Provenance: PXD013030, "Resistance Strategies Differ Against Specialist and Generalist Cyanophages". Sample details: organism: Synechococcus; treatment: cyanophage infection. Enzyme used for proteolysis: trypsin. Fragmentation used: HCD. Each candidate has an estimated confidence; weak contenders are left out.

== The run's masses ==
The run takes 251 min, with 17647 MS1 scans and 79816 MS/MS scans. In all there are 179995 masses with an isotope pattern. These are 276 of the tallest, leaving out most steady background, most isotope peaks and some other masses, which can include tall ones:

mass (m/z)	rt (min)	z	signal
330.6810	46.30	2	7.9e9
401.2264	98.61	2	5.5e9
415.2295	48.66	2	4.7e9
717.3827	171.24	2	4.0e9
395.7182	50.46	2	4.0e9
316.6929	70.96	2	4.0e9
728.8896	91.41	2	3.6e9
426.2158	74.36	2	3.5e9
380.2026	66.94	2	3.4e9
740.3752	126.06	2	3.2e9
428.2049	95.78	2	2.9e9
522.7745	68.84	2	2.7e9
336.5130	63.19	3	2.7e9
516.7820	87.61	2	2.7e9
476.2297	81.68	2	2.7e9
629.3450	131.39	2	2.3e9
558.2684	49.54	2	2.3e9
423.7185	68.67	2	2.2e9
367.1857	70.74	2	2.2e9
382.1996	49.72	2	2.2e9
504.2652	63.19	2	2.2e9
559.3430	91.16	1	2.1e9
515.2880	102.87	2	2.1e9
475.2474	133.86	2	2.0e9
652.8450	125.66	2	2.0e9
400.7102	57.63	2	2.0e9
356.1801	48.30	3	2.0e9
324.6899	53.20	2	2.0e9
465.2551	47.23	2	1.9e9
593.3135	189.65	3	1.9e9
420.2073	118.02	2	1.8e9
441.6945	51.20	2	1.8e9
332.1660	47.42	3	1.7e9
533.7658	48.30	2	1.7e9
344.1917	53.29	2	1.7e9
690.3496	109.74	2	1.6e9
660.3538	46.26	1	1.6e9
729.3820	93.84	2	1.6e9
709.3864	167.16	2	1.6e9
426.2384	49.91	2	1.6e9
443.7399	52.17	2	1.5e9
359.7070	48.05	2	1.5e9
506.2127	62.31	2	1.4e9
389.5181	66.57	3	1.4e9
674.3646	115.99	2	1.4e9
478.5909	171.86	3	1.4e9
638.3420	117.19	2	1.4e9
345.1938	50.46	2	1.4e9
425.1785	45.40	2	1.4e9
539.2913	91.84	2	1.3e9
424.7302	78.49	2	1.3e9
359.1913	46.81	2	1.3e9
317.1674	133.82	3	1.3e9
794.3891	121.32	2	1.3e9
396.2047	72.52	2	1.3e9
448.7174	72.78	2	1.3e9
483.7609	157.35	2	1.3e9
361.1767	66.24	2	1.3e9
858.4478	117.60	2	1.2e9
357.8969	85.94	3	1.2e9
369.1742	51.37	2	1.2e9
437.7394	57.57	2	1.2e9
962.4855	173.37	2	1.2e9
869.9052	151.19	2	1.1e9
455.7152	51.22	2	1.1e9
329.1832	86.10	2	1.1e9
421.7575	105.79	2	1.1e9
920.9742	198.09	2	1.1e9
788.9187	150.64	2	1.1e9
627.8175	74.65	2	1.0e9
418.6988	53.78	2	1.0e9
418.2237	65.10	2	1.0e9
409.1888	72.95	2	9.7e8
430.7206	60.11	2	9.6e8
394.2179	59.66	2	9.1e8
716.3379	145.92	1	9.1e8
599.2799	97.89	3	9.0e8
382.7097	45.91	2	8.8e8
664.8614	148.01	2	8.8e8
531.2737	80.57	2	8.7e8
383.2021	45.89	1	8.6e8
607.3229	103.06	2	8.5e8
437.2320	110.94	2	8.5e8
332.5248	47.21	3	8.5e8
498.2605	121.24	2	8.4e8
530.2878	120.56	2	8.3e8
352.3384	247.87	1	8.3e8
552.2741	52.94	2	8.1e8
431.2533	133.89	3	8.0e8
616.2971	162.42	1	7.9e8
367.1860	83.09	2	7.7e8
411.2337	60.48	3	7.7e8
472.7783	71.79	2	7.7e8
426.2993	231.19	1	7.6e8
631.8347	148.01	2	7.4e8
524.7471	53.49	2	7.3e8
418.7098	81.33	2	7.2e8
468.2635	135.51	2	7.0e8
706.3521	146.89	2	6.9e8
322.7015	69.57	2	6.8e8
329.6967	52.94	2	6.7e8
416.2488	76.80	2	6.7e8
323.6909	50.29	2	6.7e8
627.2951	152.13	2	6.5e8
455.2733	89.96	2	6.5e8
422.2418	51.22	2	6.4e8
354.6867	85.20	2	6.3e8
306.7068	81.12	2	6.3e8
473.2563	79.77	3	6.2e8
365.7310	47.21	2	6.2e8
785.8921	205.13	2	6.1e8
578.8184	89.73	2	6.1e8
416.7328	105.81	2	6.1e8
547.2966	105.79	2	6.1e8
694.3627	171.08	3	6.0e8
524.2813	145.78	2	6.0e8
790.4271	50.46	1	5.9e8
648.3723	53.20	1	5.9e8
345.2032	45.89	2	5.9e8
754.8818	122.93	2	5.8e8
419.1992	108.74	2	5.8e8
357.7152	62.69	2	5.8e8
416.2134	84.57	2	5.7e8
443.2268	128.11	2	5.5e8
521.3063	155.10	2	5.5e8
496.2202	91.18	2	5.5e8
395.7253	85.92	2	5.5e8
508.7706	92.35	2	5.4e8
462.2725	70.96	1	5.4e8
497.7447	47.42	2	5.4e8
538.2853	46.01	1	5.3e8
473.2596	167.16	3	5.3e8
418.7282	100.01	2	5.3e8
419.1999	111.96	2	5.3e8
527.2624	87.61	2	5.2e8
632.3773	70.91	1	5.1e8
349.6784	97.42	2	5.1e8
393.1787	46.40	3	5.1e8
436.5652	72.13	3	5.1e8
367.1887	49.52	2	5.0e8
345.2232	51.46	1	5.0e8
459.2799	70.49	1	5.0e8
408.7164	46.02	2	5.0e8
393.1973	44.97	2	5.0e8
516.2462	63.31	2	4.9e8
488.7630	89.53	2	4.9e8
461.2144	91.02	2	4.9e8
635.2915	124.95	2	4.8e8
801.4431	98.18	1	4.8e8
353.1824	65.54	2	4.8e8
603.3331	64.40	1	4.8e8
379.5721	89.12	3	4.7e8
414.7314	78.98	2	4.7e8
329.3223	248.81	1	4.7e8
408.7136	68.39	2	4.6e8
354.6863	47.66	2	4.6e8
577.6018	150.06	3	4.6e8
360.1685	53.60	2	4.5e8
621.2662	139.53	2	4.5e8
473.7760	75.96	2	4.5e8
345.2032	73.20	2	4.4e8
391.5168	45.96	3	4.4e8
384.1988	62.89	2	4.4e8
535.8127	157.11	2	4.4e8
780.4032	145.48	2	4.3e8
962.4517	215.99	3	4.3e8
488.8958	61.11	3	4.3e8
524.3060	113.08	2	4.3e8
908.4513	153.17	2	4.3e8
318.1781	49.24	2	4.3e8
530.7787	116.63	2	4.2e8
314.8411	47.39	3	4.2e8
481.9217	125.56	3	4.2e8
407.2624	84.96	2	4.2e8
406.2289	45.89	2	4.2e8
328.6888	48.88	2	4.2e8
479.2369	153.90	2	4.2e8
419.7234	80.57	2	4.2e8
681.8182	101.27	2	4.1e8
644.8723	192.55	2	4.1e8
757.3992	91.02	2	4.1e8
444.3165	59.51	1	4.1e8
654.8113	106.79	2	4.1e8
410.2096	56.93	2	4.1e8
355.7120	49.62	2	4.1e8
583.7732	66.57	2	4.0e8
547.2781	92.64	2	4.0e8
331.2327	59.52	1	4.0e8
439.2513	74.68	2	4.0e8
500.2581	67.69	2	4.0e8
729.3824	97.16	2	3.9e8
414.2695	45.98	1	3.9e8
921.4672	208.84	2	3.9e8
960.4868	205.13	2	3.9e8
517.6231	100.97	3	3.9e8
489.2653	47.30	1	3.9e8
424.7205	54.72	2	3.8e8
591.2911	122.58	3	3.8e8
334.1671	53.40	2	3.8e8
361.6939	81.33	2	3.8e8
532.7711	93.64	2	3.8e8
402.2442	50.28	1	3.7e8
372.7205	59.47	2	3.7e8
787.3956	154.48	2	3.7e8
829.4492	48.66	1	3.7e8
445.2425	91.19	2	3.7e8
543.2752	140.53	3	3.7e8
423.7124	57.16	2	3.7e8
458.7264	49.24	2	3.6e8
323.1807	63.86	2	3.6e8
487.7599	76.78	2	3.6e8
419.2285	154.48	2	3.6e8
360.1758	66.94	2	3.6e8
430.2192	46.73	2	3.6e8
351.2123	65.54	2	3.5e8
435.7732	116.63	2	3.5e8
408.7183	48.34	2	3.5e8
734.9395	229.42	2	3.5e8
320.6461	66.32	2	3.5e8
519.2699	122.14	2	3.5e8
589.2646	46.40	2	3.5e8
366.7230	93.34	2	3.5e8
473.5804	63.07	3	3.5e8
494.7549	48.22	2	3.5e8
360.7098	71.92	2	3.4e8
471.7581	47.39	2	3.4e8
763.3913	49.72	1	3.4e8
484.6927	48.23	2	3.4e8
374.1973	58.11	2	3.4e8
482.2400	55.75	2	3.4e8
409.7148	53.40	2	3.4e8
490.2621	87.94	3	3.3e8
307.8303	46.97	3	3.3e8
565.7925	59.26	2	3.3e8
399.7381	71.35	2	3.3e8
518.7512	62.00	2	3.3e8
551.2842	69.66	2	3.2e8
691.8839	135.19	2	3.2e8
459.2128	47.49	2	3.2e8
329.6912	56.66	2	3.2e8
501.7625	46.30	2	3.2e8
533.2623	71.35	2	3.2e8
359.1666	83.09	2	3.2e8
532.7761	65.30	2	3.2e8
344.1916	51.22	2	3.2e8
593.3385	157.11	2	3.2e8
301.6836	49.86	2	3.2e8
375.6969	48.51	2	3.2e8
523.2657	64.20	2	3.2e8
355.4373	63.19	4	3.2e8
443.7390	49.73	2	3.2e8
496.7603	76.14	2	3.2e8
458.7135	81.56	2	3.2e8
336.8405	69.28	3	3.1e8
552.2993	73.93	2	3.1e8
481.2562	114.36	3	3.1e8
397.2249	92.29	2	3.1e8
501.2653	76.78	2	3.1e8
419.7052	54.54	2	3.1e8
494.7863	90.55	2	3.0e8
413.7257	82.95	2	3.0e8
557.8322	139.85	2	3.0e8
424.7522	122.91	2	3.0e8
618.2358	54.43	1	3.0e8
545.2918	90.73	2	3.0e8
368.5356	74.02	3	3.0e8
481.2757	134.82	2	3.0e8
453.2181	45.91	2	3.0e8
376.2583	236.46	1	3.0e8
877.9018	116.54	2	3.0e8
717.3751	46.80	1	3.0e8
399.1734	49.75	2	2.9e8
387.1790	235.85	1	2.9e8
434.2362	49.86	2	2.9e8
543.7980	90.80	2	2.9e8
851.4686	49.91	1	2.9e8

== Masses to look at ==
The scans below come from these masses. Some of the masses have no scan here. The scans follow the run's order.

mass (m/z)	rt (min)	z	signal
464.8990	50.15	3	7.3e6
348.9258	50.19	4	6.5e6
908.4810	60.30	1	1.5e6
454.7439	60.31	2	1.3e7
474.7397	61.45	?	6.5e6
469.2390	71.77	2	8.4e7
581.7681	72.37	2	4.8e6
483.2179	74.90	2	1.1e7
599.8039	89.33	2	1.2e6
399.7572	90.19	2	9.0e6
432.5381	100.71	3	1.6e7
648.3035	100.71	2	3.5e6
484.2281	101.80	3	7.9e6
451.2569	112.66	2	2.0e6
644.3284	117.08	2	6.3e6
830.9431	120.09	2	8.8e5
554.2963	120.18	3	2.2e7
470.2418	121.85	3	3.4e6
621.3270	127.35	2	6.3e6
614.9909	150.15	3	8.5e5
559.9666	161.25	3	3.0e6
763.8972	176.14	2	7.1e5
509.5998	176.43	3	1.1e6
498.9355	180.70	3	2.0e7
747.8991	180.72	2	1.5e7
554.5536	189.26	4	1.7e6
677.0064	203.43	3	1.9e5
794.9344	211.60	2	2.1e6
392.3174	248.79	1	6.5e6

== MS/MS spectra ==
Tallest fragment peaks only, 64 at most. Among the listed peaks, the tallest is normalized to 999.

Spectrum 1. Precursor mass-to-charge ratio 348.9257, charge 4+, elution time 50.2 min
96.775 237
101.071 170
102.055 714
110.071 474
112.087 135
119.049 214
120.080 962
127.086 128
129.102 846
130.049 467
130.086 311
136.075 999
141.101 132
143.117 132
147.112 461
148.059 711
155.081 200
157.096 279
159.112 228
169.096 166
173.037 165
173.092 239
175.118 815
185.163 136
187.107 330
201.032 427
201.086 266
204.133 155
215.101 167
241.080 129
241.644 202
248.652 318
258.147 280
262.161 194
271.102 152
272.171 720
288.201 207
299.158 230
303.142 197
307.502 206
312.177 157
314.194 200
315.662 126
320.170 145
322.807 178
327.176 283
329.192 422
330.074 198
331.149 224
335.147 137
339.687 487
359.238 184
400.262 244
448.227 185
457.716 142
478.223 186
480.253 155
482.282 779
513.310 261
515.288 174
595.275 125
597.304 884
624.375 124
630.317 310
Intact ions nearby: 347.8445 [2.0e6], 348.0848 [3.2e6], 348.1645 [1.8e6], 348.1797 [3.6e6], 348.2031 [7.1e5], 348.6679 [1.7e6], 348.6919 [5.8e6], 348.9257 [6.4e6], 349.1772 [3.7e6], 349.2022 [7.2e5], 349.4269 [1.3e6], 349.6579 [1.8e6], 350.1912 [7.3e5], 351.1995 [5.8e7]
Assignments: 136.08 imm. Y, 175.12 y1, 272.17 y2, 102.06 imm. E, 630.32 y5, 258.15 y4^2, 400.26 y3, 303.14 b2-17, 448.23 b3, 515.29 y4, 101.07 imm. Q, 320.17 b2, 112.09 imm. R-17, 315.66 y5^2
What it could be:
1. YRQESVDDKPR (confidence 99%)

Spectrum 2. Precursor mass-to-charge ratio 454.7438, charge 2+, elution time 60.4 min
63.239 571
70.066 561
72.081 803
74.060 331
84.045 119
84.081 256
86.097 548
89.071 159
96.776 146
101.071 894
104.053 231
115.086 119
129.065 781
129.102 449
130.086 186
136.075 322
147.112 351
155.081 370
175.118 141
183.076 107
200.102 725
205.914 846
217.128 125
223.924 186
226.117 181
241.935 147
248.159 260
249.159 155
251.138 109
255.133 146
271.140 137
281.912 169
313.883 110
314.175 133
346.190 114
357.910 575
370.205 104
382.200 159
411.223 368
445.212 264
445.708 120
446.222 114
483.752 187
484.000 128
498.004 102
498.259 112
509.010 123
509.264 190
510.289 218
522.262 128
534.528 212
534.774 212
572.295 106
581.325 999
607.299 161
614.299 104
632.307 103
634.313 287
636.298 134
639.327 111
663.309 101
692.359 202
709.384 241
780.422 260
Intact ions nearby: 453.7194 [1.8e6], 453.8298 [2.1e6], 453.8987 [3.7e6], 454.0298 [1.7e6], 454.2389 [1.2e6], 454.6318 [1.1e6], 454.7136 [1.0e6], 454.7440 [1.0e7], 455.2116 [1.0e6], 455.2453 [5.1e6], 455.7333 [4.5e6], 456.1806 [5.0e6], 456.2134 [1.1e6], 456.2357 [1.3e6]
Assignments: 581.33 y5, 101.07 a2, 72.08 imm. V, 129.07 b2, 200.10 b3, 129.10 y1-18, 411.22 y3, 147.11 y1, 74.06 imm. T, 136.08 imm. Y, 780.42 y7, 248.16 y2, 84.08 imm. K-17, 709.38 y6, 510.29 y4, 692.36 y6-17, 130.09 y1-17, 382.20 y7-17^2, 271.14 int(AAQ), 84.05 imm. Q-17, 346.19 y6-18^2, 370.21 int(AQAV)
What it could be:
1. GAAQAVYTK (confidence 99%)

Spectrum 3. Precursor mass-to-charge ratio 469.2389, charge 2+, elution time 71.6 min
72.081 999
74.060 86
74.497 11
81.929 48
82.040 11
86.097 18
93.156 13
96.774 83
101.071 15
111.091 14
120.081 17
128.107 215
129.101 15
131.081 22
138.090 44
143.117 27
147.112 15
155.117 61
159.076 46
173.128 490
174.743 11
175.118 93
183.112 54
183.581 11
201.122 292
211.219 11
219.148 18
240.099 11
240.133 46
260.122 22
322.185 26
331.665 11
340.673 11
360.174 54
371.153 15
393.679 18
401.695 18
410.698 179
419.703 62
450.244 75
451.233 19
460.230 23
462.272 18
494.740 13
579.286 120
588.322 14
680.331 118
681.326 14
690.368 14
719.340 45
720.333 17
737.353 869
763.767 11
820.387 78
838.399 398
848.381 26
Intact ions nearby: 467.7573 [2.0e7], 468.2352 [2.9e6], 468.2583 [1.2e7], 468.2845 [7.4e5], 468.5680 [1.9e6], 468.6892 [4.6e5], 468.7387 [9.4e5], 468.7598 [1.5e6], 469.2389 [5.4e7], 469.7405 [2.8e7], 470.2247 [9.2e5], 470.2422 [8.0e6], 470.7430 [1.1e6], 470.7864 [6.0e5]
Assignments: 72.08 imm. V, 737.35 y6, 173.13 a2, 838.40 y7, 201.12 b2, 410.70 y7-18^2, 579.29 y4, 680.33 y5, 175.12 y1, 74.06 imm. T, 820.39 y7-18, 450.24 y3, 419.70 y7^2, 360.17 y6-18^2, 183.11 b2-18, 159.08 int(TG), 240.13 b3-18, 719.34 y6-18, 322.19 y2, 460.23 p-18^2, 131.08 int(TG-28), 260.12 int(TGT), 720.33 y6-17, 120.08 imm. F, 101.07 imm. Q, 331.67 y5-18^2, 340.67 y5^2
What it could be:
1. VTGTEQFR (confidence 99%)

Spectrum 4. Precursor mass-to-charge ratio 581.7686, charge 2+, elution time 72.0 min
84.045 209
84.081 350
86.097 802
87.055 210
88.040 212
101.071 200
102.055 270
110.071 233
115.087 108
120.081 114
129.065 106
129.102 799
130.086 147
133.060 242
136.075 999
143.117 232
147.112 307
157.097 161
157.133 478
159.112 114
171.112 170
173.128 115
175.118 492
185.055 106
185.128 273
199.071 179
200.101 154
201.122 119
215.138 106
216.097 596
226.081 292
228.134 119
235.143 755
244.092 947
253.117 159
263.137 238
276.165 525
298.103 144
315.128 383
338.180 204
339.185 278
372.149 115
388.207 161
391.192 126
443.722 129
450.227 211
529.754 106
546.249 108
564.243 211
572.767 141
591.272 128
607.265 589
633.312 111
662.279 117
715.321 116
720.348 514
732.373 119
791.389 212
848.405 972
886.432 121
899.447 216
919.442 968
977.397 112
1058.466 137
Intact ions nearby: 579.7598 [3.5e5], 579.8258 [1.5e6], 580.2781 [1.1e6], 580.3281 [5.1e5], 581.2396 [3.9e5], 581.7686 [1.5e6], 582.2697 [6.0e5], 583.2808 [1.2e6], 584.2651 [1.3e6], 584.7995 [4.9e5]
Assignments: 848.41 y8, 919.44 y9, 244.09 b2, 86.10 imm. L/I, 216.10 a2, 607.27 y5, 276.17 y2, 720.35 y6, 175.12 y1, 157.13 int(AI-28), 315.13 b3, 226.08 b2-18, 185.13 int(AI), 102.06 imm. E, 791.39 y7, 88.04 imm. D, 87.06 a1, 84.05 imm. E-18, 101.07 int(AG-28), 200.10 int(AGA), 298.10 b3-17, 572.77 p-18^2, 391.19 y3, 372.15 b4, 215.14 int(IT), 129.07 int(AG)
What it could be:
1. NEAGAITDDTR (confidence 99%)

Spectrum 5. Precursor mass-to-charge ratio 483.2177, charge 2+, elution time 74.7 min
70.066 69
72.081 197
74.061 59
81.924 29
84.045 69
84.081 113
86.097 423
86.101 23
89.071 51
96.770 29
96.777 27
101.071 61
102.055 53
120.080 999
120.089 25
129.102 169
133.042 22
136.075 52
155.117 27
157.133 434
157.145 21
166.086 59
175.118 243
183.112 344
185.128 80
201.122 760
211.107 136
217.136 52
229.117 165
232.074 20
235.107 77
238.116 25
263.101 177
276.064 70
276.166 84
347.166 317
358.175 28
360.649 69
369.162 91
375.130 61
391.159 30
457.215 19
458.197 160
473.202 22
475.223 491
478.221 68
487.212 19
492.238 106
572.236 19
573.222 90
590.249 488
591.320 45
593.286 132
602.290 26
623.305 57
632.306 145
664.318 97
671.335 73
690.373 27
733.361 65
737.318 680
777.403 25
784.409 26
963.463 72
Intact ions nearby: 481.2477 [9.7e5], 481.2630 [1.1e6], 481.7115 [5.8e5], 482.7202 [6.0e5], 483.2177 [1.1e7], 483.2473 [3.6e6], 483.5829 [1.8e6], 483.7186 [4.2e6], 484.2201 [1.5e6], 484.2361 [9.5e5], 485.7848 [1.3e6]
Assignments: 120.08 imm. F, 201.12 a2, 737.32 y6, 475.22 y4, 590.25 y5, 347.17 y3, 175.12 y1, 72.08 imm. V, 263.10 int(FD), 229.12 b2, 458.20 y4-17, 211.11 b2-18, 369.16 y6^2, 573.22 y5-17, 235.11 int(FD-28), 360.65 y6-17^2, 84.05 imm. E-18, 101.07 imm. Q, 102.06 a1, 391.16 int(FDQ), 358.18 b3-18, 238.12 y4^2, 473.20 b4-18, 572.24 y5-18, 457.22 y4-18
What it could be:
1. EVFDQGDR (confidence 99%)
Probable co-eluting peptide: AIDGKGEIATSETR, 3+, precursor 483.25. Ions: 185.13 b2, 276.17 y2, 492.24 y4, 593.29 y5, 664.32 y6, 671.34 b7, 777.40 y7, 963.46 y9

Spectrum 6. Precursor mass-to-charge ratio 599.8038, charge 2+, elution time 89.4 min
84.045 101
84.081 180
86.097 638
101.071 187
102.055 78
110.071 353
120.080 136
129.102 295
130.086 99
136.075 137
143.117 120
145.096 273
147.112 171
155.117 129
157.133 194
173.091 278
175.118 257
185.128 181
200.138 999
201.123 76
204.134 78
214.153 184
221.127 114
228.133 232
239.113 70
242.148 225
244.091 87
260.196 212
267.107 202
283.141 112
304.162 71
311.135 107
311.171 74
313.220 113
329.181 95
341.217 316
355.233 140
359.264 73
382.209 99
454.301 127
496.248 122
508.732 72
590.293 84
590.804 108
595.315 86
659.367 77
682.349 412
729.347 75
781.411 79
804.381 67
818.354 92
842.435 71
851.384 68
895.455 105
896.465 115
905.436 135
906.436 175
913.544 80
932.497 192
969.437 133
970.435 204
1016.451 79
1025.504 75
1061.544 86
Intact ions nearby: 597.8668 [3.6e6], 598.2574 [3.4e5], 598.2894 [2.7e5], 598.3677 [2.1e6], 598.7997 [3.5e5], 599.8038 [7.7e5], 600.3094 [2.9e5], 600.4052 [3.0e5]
Assignments: 86.10 imm. L/I, 110.07 imm. H, 175.12 y1, 267.11 b2, 932.50 y8, 896.47 b8 isotope, 590.80 p-18^2, 895.46 b8, 84.05 imm. E-18, 1061.54 y9, 102.06 imm. E, 659.37 y5, 304.16 y2, 239.11 a2
What it could be:
1. HESSVLLEER (confidence 98%)

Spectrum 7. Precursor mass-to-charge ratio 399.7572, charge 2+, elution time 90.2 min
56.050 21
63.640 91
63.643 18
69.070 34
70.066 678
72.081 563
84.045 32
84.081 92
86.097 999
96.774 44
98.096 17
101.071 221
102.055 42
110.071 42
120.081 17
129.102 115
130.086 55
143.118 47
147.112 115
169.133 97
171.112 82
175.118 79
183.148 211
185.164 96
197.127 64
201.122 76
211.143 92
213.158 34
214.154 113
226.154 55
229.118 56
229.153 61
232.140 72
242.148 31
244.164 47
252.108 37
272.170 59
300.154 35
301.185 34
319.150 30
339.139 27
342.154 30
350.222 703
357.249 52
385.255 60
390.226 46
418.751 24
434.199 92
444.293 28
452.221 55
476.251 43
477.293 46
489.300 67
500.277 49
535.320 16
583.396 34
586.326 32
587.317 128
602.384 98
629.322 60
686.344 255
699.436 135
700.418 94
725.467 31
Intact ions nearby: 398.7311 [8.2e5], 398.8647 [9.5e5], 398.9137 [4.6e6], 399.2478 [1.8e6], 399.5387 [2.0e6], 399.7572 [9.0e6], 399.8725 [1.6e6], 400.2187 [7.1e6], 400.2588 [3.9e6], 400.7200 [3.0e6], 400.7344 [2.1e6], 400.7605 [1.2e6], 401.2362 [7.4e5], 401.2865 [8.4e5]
Assignments: 86.10 imm. L/I, 350.22 y6^2, 70.07 imm. P, 72.08 imm. V, 101.07 imm. Q, 183.15 int(PL-28), 699.44 y6, 147.11 y1, 129.10 y1-18, 214.15 int(LQ-28), 602.38 y5, 169.13 a2, 84.08 imm. K-17, 211.14 int(PL), 489.30 y4, 197.13 b2, 130.09 y1-17, 84.05 imm. Q-17, 242.15 int(LQ)
What it could be:
1. VPLQTLK (confidence 90%)
Probable co-eluting peptide: IGEDLPR, 2+, precursor 400.22. Ions: 171.11 b2, 175.12 y1, 272.17 y2, 300.15 b3, 385.26 y3, 500.28 y4, 629.32 y5, 686.34 y6

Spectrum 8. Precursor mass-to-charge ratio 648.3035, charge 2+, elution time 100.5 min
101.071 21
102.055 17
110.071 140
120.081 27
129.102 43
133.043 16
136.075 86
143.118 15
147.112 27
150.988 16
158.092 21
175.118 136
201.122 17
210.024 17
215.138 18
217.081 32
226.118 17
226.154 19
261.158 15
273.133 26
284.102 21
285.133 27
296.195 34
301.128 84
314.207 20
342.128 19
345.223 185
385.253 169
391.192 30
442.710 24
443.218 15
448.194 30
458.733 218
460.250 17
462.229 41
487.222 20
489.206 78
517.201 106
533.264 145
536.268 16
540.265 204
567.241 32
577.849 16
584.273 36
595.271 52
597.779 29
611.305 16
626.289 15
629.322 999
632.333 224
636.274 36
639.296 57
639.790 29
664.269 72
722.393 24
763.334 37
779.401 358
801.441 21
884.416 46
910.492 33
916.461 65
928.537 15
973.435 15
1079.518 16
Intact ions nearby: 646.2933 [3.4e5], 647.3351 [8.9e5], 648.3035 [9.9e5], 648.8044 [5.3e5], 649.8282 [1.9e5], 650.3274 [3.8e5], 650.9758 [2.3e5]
Assignments: 779.40 y7, 632.33 y6, 458.73 y8^2, 540.27 y9^2, 533.26 y5, 110.07 imm. H, 175.12 y1, 517.20 b4, 136.08 imm. Y, 301.13 int(YH), 489.21 a4, 664.27 b5, 916.46 y8, 639.30 p-18^2, 462.23 y4, 763.33 b6, 636.27 a5, 217.08 b2, 448.19 int(YHF), 391.19 y3, 597.78 y10^2, 639.79 p-17^2, 120.08 imm. F, 285.13 int(HF), 273.13 int(YH-28), 158.09 y1-17, 102.06 imm. E, 1079.52 y9
What it could be:
1. TDYHFVAASER (confidence 99%)

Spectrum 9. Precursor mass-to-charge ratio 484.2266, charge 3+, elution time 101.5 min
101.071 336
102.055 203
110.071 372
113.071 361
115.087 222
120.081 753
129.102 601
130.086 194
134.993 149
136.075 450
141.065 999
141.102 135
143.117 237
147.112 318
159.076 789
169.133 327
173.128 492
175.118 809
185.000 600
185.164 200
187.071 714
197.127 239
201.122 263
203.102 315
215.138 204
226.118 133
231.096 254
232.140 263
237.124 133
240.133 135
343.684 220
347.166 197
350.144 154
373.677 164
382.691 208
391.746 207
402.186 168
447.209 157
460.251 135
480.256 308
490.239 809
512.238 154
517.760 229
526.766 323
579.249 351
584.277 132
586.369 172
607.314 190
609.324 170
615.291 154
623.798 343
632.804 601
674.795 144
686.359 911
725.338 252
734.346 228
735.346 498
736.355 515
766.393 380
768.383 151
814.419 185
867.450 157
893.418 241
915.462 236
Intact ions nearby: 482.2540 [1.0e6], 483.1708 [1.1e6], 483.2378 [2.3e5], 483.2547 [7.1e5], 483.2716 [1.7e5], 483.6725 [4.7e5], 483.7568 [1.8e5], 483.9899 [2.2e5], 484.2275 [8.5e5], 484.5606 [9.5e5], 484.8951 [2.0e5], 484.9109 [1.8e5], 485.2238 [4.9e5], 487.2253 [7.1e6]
Assignments: 686.36 y5, 490.24 y3, 175.12 y1, 159.08 a2, 187.07 b2, 632.80 y10^2, 110.07 imm. H, 579.25 int(PDHTQ), 623.80 y10-18^2, 101.07 imm. Q, 526.77 y8^2, 915.46 y7, 517.76 y8-18^2, 343.68 y5^2, 102.06 imm. E, 814.42 y6, 350.14 int(PDH), 584.28 y9^2
What it could be:
1. ADPDHTQPVWER (confidence 99%)

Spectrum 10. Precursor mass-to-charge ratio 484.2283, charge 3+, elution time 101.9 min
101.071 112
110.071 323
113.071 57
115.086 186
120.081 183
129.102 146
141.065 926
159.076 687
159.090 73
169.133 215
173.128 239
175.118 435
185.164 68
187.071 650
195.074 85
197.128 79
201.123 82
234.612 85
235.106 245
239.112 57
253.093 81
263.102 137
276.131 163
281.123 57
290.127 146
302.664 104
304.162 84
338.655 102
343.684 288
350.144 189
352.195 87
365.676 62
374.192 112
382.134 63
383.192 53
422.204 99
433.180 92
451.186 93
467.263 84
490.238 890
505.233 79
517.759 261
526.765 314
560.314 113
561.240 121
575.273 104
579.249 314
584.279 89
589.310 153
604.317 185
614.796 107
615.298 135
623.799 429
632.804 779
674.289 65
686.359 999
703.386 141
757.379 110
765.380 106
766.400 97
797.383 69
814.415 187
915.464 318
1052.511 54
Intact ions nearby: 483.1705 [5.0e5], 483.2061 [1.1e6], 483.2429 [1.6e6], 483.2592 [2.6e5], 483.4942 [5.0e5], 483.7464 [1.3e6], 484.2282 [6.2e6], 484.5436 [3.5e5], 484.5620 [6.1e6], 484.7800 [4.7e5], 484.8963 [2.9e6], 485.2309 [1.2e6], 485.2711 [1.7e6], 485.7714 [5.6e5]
The same precursor as scan 9 and at about the same time. Recurring here: scan 9's y3, y5, y5^2, y6, y7, y8^2, y9^2 and y10^2.
Assignments: 686.36 y5, 490.24 y3, 632.80 y10^2, 159.08 a2, 187.07 b2, 175.12 y1, 623.80 y10-18^2, 110.07 imm. H, 915.46 y7, 526.77 y8^2, 579.25 int(PDHTQ), 343.68 y5^2, 517.76 y8-18^2, 169.13 int(PV-28), 350.14 int(PDH), 814.42 y6, 589.31 y4, 101.07 imm. Q, 575.27 y9-18^2, 422.20 y10^3, 584.28 y9^2, 304.16 y2, 253.09 int(DH), 197.13 int(PV), 159.09 imm. W, 797.38 y6-17, 239.11 int(HT)
What it could be:
1. ADPDHTQPVWER (confidence 99%)

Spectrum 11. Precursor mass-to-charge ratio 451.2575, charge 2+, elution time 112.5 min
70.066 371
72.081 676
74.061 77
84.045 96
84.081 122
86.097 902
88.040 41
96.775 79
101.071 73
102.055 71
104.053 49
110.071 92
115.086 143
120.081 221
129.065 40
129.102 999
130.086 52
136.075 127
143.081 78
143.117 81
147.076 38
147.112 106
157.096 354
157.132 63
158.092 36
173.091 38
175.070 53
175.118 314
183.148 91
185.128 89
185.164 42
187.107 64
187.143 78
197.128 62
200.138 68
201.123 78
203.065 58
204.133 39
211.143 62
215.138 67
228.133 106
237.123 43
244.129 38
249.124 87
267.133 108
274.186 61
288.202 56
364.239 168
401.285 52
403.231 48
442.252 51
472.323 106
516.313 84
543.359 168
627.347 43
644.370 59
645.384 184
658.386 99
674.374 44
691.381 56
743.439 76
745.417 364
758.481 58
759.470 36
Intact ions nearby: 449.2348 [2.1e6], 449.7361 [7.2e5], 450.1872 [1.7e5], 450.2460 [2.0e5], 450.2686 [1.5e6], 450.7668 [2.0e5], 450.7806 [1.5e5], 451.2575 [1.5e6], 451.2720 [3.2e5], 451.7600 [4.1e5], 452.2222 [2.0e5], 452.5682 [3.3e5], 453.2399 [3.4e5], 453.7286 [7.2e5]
Assignments: 129.10 a2, 86.10 imm. L/I, 72.08 imm. V, 745.42 y7, 157.10 b2, 175.12 y1, 543.36 y5, 115.09 int(AA-28), 472.32 y4, 658.39 y6, 185.13 int(AL), 143.08 int(AA), 187.11 int(VS), 157.13 int(AL-28), 203.07 int(SD), 288.20 y2, 175.07 int(SD-28), 401.29 y3, 442.25 p-18^2, 88.04 imm. D, 244.13 b3, 158.09 y1-17
What it could be:
1. GVSDAALLR (confidence 99%)

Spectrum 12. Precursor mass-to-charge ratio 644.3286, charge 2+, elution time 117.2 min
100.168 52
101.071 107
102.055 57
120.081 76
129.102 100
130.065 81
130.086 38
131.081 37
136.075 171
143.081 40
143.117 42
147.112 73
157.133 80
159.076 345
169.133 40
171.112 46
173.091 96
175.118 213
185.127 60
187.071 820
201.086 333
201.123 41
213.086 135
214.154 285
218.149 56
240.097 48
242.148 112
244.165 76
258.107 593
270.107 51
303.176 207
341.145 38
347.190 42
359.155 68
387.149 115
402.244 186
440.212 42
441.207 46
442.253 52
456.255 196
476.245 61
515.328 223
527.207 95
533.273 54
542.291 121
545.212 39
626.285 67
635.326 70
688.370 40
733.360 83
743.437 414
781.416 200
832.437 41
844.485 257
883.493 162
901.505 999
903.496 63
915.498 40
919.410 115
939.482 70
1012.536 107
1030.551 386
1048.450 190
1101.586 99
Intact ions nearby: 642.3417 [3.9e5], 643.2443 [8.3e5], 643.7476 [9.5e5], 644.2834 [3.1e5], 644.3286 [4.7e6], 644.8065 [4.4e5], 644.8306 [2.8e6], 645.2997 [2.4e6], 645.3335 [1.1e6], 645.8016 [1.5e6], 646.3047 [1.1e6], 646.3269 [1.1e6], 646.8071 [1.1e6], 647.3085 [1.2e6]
Assignments: 901.51 y8, 187.07 b2, 258.11 b3, 743.44 y6, 1030.55 y9, 159.08 a2, 201.09 int(AE), 844.49 y7, 515.33 y4, 175.12 y1, 303.18 y2, 402.24 y3, 883.49 y8-18, 542.29 y10-18^2, 387.15 b4, 101.07 imm. Q, 1012.54 y9-18, 1101.59 y10, 173.09 int(AE-28), 527.21 b6-18, 635.33 p-18^2, 359.16 a4, 102.06 imm. E, 442.25 y8-18^2, 240.10 b3-18, 201.12 int(TV), 143.08 int(AA)
What it could be:
1. DAAEGTVELVQR (confidence 99%)

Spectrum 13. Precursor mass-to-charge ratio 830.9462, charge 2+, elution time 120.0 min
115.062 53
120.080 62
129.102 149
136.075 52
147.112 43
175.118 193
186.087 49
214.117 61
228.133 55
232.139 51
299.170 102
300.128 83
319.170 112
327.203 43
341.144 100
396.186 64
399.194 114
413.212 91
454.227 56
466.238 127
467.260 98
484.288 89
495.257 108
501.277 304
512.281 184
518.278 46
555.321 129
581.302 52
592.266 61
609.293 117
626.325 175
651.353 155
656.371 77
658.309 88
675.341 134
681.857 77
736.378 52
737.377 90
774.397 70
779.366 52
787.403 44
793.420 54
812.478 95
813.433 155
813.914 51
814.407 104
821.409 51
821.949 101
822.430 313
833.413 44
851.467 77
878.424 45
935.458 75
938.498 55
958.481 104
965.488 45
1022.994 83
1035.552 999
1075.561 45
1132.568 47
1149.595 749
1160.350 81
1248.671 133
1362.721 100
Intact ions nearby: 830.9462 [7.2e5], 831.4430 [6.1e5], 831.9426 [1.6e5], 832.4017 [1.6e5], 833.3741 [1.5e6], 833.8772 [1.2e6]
Assignments: 1035.55 y9, 1149.60 y10, 822.43 p-17^2, 175.12 y1, 512.28 b5, 626.33 b6, 651.35 y5, 1248.67 y11, 466.24 y4, 609.29 b6-17, 399.19 int(GQNV), 319.17 y3, 495.26 b5-17, 299.17 b3, 413.21 b4, 737.38 y13-17^2, 484.29 a5, 300.13 int(GQN), 851.47 y7, 681.86 y12^2, 774.40 y14^2, 396.19 b4-17, 120.08 imm. F, 214.12 int(NV), 938.50 y8, 232.14 y2, 186.09 int(GQ), 1132.57 y10-17, 518.28 y9^2
What it could be:
1. IGQNVNPSSIK(+57.02)FSGR (confidence 90%)

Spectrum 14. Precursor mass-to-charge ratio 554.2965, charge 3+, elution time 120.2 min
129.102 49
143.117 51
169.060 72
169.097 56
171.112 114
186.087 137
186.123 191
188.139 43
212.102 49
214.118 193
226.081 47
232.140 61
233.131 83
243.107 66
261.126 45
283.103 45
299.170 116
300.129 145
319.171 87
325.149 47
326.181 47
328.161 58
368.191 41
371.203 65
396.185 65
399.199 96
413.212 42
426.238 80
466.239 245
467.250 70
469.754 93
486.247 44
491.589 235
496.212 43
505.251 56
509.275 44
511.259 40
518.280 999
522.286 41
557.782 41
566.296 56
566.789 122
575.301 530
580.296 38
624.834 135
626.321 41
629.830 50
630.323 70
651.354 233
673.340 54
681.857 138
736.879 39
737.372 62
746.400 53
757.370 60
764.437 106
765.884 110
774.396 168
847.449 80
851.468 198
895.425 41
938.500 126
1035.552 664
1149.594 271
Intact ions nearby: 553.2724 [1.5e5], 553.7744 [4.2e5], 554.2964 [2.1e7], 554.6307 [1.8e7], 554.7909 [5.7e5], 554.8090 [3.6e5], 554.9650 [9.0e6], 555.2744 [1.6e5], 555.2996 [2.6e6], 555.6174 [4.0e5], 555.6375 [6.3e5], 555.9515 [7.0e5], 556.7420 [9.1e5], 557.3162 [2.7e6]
The same neutral mass as scan 13, in a different charge state and at about the same time. The peaks in common include scan 13's y5, y7, y8, y9, y9^2, y10, y12^2 and y14^2.
Assignments: 518.28 y9^2, 1035.55 y9, 575.30 y10^2, 1149.59 y10, 466.24 y4, 651.35 y5, 851.47 y7, 214.12 int(NV), 186.12 int(NV-28), 774.40 y14^2, 300.13 int(GQN), 681.86 y12^2, 186.09 int(GQ), 624.83 y11^2, 938.50 y8, 566.79 y10-17^2, 299.17 b3, 171.11 b2, 765.88 y14-17^2, 764.44 y6, 399.20 int(GQNV), 469.75 y8^2, 319.17 y3, 426.24 y7^2, 243.11 int(QN), 396.19 b4-17, 737.37 y13-17^2, 232.14 y2, 328.16 int(NVN), 566.30 y10-18^2, 673.34 y12-17^2, 143.12 a2, 212.10 int(NP), 326.18 y5^2, 509.28 y9-18^2, 413.21 b4, 626.32 b6, 736.88 y13-18^2
What it could be:
1. IGQNVNPSSIK(+57.02)FSGR (confidence 90%)

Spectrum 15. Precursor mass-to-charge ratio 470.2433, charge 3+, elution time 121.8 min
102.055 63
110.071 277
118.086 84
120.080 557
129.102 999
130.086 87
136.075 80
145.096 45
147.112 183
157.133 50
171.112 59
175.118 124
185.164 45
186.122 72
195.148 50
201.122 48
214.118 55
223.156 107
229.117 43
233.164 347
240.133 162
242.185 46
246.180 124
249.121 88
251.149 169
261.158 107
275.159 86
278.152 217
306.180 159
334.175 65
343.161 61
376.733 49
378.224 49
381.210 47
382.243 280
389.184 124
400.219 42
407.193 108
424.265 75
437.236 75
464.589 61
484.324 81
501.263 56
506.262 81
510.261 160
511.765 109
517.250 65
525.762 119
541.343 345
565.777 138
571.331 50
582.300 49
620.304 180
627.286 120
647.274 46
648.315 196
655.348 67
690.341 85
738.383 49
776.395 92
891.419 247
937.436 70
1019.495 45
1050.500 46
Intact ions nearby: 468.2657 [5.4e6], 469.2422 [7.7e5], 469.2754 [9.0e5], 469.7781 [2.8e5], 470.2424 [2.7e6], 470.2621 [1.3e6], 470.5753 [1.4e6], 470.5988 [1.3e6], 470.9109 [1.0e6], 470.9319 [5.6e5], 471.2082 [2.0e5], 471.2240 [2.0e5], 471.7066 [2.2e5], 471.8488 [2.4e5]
Assignments: 129.10 y1-18, 120.08 imm. F, 233.16 a2, 891.42 y8, 278.15 y2, 648.32 y11^2, 147.11 y1, 620.30 y5, 510.26 y9^2, 565.78 y10-18^2, 389.18 y3-18, 407.19 y3, 261.16 b2, 776.40 y7, 130.09 y1-17, 690.34 b6, 506.26 y4, 102.06 imm. E, 343.16 int(NVE), 501.26 b4-17, 400.22 int(KN(+0.98)GV)
What it could be:
1. LFEKN(+0.98)GVNVEMK (confidence 99%)

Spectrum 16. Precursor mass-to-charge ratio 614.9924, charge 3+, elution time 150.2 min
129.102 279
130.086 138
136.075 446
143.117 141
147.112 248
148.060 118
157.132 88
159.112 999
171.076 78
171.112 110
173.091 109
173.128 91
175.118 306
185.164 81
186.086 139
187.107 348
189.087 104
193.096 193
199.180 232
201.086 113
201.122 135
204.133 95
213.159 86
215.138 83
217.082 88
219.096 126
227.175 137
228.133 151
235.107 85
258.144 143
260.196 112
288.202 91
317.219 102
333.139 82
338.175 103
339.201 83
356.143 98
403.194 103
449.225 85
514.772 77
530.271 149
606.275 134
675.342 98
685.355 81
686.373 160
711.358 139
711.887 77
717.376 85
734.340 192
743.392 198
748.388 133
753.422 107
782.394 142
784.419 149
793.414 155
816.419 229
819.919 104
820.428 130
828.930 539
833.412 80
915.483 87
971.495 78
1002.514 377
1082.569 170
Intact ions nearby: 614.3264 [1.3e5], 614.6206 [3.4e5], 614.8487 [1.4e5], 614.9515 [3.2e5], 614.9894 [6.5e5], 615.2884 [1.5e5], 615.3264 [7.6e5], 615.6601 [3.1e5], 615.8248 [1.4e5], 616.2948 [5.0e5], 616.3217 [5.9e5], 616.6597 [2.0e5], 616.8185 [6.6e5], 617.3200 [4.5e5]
Assignments: 159.11 a2, 828.93 y14^2, 136.08 imm. Y, 187.11 b2, 129.10 y1-18, 147.11 y1, 686.37 y6, 793.41 y13^2, 784.42 b14^2, 258.14 b3, 130.09 y1-17, 820.43 y14-17^2, 819.92 y14-18^2, 403.19 b4-18, 711.89 y12^2
What it could be:
1. SVAYTNH(+57.02)TLLPEALEK (confidence 20%)
2. SVAYTNHTLLPE(+57.02)ALEK (confidence 10%)
3. SVAYTNHTLLPEALE(+57.02)K (confidence 10%)
Positional isomers that this scan does not fully resolve.

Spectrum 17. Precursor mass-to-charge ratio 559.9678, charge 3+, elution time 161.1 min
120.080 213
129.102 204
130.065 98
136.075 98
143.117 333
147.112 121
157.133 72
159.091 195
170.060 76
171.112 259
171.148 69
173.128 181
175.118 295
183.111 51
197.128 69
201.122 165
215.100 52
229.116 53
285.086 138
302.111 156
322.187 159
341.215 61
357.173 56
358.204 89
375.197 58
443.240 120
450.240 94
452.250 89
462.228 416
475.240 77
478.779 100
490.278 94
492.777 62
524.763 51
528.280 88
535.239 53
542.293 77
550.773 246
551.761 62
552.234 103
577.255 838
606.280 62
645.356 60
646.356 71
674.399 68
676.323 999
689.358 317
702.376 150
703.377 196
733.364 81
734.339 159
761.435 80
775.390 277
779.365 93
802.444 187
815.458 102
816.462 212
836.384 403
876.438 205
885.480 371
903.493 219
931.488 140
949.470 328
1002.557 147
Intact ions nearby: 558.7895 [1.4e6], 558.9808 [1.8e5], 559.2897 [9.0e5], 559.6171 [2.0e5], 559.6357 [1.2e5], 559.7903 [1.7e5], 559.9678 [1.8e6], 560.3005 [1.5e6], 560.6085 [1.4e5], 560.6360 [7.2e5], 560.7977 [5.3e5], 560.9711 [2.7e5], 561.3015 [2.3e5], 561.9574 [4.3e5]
Assignments: 676.32 y6, 577.26 y5, 462.23 y4, 885.48 b8-18, 689.36 b6, 175.12 y1, 775.39 y7, 903.49 b8, 120.08 imm. F, 876.44 y8, 802.44 b7, 173.13 int(TV-28), 201.12 int(TV), 1002.56 b9, 443.24 b8-18^2, 452.25 b8^2, 358.20 b3, 542.29 b5, 492.78 b9-18^2, 645.36 int(PSFLTV), 375.20 y3, 215.10 int(VD), 183.11 int(TV-18)
What it could be:
1. KTQPSFLTVVDSAER (confidence 90%)

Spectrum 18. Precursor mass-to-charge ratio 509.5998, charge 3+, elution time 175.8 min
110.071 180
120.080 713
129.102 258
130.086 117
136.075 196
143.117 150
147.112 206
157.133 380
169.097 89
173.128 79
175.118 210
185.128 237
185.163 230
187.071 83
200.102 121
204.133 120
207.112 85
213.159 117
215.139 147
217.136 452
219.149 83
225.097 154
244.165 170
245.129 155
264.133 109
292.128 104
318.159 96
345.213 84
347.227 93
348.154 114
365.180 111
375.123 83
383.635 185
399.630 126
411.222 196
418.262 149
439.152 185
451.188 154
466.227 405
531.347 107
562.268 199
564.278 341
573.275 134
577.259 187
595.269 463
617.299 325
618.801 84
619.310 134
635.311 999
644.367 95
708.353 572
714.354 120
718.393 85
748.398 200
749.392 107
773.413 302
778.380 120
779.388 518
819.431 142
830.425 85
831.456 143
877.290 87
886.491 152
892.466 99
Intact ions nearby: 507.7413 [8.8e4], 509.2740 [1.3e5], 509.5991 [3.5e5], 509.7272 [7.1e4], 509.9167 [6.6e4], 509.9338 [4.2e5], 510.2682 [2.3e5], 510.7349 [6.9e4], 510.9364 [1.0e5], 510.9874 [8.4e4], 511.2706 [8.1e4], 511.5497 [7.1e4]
Assignments: 635.31 b6, 708.35 y5, 779.39 y6, 595.27 y4, 466.23 y3, 157.13 int(LA-28), 564.28 b5, 617.30 b6-18, 129.10 y1-18, 185.13 int(LA), 147.11 y1, 748.40 b7, 411.22 int(PELA), 577.26 y4-18, 110.07 imm. H, 451.19 b4, 225.10 b2, 819.43 b8, 130.09 y1-17, 348.15 y2-17, 365.18 y2, 892.47 y7, 318.16 b6^2
What it could be:
1. HSPELAIALETW(+31.99)K (confidence 90%)

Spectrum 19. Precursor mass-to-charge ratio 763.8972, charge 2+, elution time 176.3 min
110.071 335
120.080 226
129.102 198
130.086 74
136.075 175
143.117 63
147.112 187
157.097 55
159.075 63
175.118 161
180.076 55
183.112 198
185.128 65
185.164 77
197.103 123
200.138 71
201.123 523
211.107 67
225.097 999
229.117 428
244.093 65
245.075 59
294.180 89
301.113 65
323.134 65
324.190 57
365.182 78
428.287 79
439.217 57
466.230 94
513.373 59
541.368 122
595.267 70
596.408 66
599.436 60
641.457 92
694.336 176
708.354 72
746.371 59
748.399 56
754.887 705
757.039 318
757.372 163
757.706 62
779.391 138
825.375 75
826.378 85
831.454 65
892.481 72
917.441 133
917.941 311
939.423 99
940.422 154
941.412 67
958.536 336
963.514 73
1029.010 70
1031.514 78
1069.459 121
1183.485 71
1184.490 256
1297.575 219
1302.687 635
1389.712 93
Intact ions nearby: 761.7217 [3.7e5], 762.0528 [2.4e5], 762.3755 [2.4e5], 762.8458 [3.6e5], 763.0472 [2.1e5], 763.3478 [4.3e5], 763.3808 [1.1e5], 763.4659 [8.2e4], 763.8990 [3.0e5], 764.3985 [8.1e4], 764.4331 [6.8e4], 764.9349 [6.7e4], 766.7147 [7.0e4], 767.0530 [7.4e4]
The same neutral mass as scan 18, at another charge. Shared peaks include scan 18's b7, y1, y2, y3, y4, y5, y6 and y7.
Assignments: 225.10 b2, 754.89 p-18^2, 1302.69 y11, 110.07 imm. H, 129.10 y1-18, 147.11 y1, 779.39 y6, 197.10 a2, 466.23 y3, 1389.71 y12, 365.18 y2, 130.09 y1-17, 963.51 y8, 892.48 y7, 708.35 y5, 595.27 y4, 748.40 b7
What it could be:
1. HSPELAIALETW(+31.99)K (confidence 90%)

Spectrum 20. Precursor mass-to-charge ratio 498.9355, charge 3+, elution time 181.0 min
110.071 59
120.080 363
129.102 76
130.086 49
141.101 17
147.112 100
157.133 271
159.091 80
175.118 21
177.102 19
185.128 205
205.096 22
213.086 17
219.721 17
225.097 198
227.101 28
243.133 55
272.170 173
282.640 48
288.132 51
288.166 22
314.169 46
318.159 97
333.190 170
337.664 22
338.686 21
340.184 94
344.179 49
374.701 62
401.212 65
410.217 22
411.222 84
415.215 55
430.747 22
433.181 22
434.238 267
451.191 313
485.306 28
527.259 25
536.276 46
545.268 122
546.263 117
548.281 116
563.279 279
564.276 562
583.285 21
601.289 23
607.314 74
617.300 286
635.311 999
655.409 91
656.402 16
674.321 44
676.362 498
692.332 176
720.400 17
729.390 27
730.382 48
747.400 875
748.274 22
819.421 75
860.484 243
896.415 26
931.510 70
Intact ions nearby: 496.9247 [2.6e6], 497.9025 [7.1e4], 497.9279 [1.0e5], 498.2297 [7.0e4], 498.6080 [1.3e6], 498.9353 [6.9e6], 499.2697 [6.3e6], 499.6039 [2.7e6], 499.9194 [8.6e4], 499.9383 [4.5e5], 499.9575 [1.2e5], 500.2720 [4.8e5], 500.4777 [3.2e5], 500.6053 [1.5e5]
Against scan 18, this peptide measures about 31.99 Da lighter. The peaks in common include scan 18's b2, b4, b5, b6, b6^2 and y1. Moved by the same mass: that scan's y2 to 333.19, y3 to 434.24, y4 to 563.28, y5 to 676.36, y6 to 747.40.
Assignments: 635.31 b6, 747.40 y6, 564.28 b5, 676.36 y5, 451.19 b4, 617.30 b6-18, 563.28 y4, 157.13 int(LA-28), 434.24 y3, 860.48 y7, 185.13 int(LA), 225.10 b2, 333.19 y2, 545.27 y4-18, 546.26 b5-18, 147.11 y1, 318.16 b6^2, 340.18 int(PEL), 411.22 int(PELA), 159.09 imm. W, 129.10 y1-18, 607.31 a6, 401.21 b8-18^2, 374.70 b7^2, 110.07 imm. H, 415.22 int(ALET), 243.13 int(EL), 288.13 int(TW), 130.09 y1-17, 344.18 int(LET), 282.64 b5^2, 730.38 b7-18, 536.28 a5, 314.17 int(ELA), 227.10 int(PE), 729.39 y6-18, 430.75 y7^2, 410.22 b8^2, 433.18 b4-18, 338.69 y5^2
What it could be:
1. HSPELAIALETWK (confidence 99%)

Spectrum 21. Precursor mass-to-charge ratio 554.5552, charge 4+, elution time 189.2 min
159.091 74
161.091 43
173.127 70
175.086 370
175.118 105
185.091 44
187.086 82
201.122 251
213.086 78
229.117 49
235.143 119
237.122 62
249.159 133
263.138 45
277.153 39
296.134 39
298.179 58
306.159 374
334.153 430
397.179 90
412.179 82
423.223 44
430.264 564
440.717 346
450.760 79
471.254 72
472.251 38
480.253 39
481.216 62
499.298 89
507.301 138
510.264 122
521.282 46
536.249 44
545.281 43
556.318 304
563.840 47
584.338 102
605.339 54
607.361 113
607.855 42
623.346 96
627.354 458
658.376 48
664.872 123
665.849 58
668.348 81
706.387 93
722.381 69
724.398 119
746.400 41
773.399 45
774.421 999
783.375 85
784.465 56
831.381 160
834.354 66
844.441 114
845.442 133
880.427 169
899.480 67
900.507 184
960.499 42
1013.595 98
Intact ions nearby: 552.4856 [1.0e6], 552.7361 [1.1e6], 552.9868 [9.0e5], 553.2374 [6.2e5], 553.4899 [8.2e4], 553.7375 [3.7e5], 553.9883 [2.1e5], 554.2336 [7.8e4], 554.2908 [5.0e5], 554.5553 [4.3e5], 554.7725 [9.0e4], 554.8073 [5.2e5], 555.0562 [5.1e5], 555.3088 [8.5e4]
Assignments: 430.26 y4, 900.51 y8, 507.30 y9^2, 664.87 y12^2, 510.26 b5, 724.40 b7, 607.36 y11^2, 1013.60 y9, 623.35 b6, 706.39 b7-18, 397.18 b4, 450.76 y8^2, 471.25 int(GK(+57.02)LD), 605.34 b6-18, 658.38 y6, 563.84 y10^2, 536.25 b10-18^2, 161.09 a2, 746.40 y13^2, 296.13 int(SAH)
What it could be:
1. TSAHLLTYDSILGK(+57.02)LDPSVK (confidence 75%)

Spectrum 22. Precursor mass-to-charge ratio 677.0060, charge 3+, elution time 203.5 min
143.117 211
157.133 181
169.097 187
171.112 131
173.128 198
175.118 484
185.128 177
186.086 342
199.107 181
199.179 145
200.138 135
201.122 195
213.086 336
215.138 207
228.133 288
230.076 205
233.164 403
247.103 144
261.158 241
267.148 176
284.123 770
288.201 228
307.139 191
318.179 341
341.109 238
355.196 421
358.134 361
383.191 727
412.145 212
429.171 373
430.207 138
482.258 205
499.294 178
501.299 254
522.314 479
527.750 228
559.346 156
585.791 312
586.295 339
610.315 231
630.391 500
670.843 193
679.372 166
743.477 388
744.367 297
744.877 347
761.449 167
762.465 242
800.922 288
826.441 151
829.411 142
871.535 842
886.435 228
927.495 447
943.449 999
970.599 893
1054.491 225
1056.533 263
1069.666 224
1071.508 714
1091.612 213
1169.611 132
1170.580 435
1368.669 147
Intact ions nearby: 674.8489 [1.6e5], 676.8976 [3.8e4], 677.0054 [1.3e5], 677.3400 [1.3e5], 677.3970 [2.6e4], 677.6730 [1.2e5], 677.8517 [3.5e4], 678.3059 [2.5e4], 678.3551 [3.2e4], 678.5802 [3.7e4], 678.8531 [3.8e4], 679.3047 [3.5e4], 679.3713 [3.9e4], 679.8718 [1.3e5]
Assignments: 943.45 y8, 1071.51 y9, 175.12 y1, 522.31 y4, 1170.58 y10, 429.17 b4, 358.13 b3, 318.18 int(LFG), 586.30 y10^2 isotope, 585.79 y10^2, 800.92 y14^2, 341.11 b3-17, 527.75 y9-17^2, 288.20 y2, 886.44 y7, 1054.49 y9-17, 412.15 b4-17, 230.08 b2, 670.84 y12^2, 829.41 y6
What it could be:
1. DNQALFGIVQGGC(+57.02)FPHLR (confidence 99%)

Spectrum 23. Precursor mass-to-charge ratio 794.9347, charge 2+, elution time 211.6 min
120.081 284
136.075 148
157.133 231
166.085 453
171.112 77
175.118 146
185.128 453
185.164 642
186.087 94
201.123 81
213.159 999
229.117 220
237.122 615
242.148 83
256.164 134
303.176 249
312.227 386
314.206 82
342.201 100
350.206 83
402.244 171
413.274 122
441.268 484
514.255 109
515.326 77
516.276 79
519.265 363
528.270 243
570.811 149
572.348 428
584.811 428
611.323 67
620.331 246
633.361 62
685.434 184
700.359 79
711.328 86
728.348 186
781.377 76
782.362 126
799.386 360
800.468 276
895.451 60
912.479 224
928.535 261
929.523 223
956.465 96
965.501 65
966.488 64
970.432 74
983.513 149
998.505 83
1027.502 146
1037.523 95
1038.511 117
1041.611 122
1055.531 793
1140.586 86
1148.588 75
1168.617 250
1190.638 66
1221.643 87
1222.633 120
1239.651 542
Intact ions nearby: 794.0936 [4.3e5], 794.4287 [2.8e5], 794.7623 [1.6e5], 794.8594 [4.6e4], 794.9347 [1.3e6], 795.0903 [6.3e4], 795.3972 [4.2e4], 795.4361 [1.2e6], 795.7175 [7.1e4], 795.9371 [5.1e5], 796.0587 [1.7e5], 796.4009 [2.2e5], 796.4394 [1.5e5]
Assignments: 213.16 b2, 1055.53 b11, 185.16 a2, 237.12 y2, 1239.65 b13, 441.27 b4, 166.09 y1, 185.13 int(IA), 312.23 b3, 120.08 imm. F, 1168.62 b12, 157.13 int(IA-28), 229.12 int(VE), 256.16 int(ALA), 413.27 a4, 1222.63 b13-17, 1038.51 b11-17, 342.20 int(IVE), 1037.52 b11-18, 1221.64 b13-18, 998.51 b10, 242.15 int(GIA), 350.21 y3, 201.12 int(VE-28), 171.11 int(GI), 1148.59 y12
What it could be:
1. VIVEPTSGNTGIALAF (confidence 99%)

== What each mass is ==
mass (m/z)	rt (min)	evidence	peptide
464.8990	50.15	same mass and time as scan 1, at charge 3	YRQESVDDKPR
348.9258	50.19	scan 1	YRQESVDDKPR
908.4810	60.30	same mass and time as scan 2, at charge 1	GAAQAVYTK
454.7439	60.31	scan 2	GAAQAVYTK
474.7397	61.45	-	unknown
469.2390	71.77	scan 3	VTGTEQFR
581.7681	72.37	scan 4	NEAGAITDDTR
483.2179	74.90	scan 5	EVFDQGDR
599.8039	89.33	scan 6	HESSVLLEER
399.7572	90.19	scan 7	VPLQTLK
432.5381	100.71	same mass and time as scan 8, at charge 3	TDYHFVAASER
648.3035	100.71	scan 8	TDYHFVAASER
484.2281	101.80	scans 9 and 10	ADPDHTQPVWER
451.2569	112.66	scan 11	GVSDAALLR
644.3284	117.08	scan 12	DAAEGTVELVQR
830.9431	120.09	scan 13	IGQNVNPSSIK(+57.02)FSGR
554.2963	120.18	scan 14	IGQNVNPSSIK(+57.02)FSGR
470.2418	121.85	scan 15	LFEKN(+0.98)GVNVEMK
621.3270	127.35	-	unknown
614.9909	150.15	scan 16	SVAYTNH(+57.02)TLLPEALEK (only a guess)
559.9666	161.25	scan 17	KTQPSFLTVVDSAER
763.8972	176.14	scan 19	HSPELAIALETW(+31.99)K
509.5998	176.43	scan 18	HSPELAIALETW(+31.99)K
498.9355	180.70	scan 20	HSPELAIALETWK
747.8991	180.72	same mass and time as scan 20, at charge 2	HSPELAIALETWK
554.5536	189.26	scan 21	TSAHLLTYDSILGK(+57.02)LDPSVK (uncertain)
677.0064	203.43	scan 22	DNQALFGIVQGGC(+57.02)FPHLR
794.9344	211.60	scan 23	VIVEPTSGNTGIALAF
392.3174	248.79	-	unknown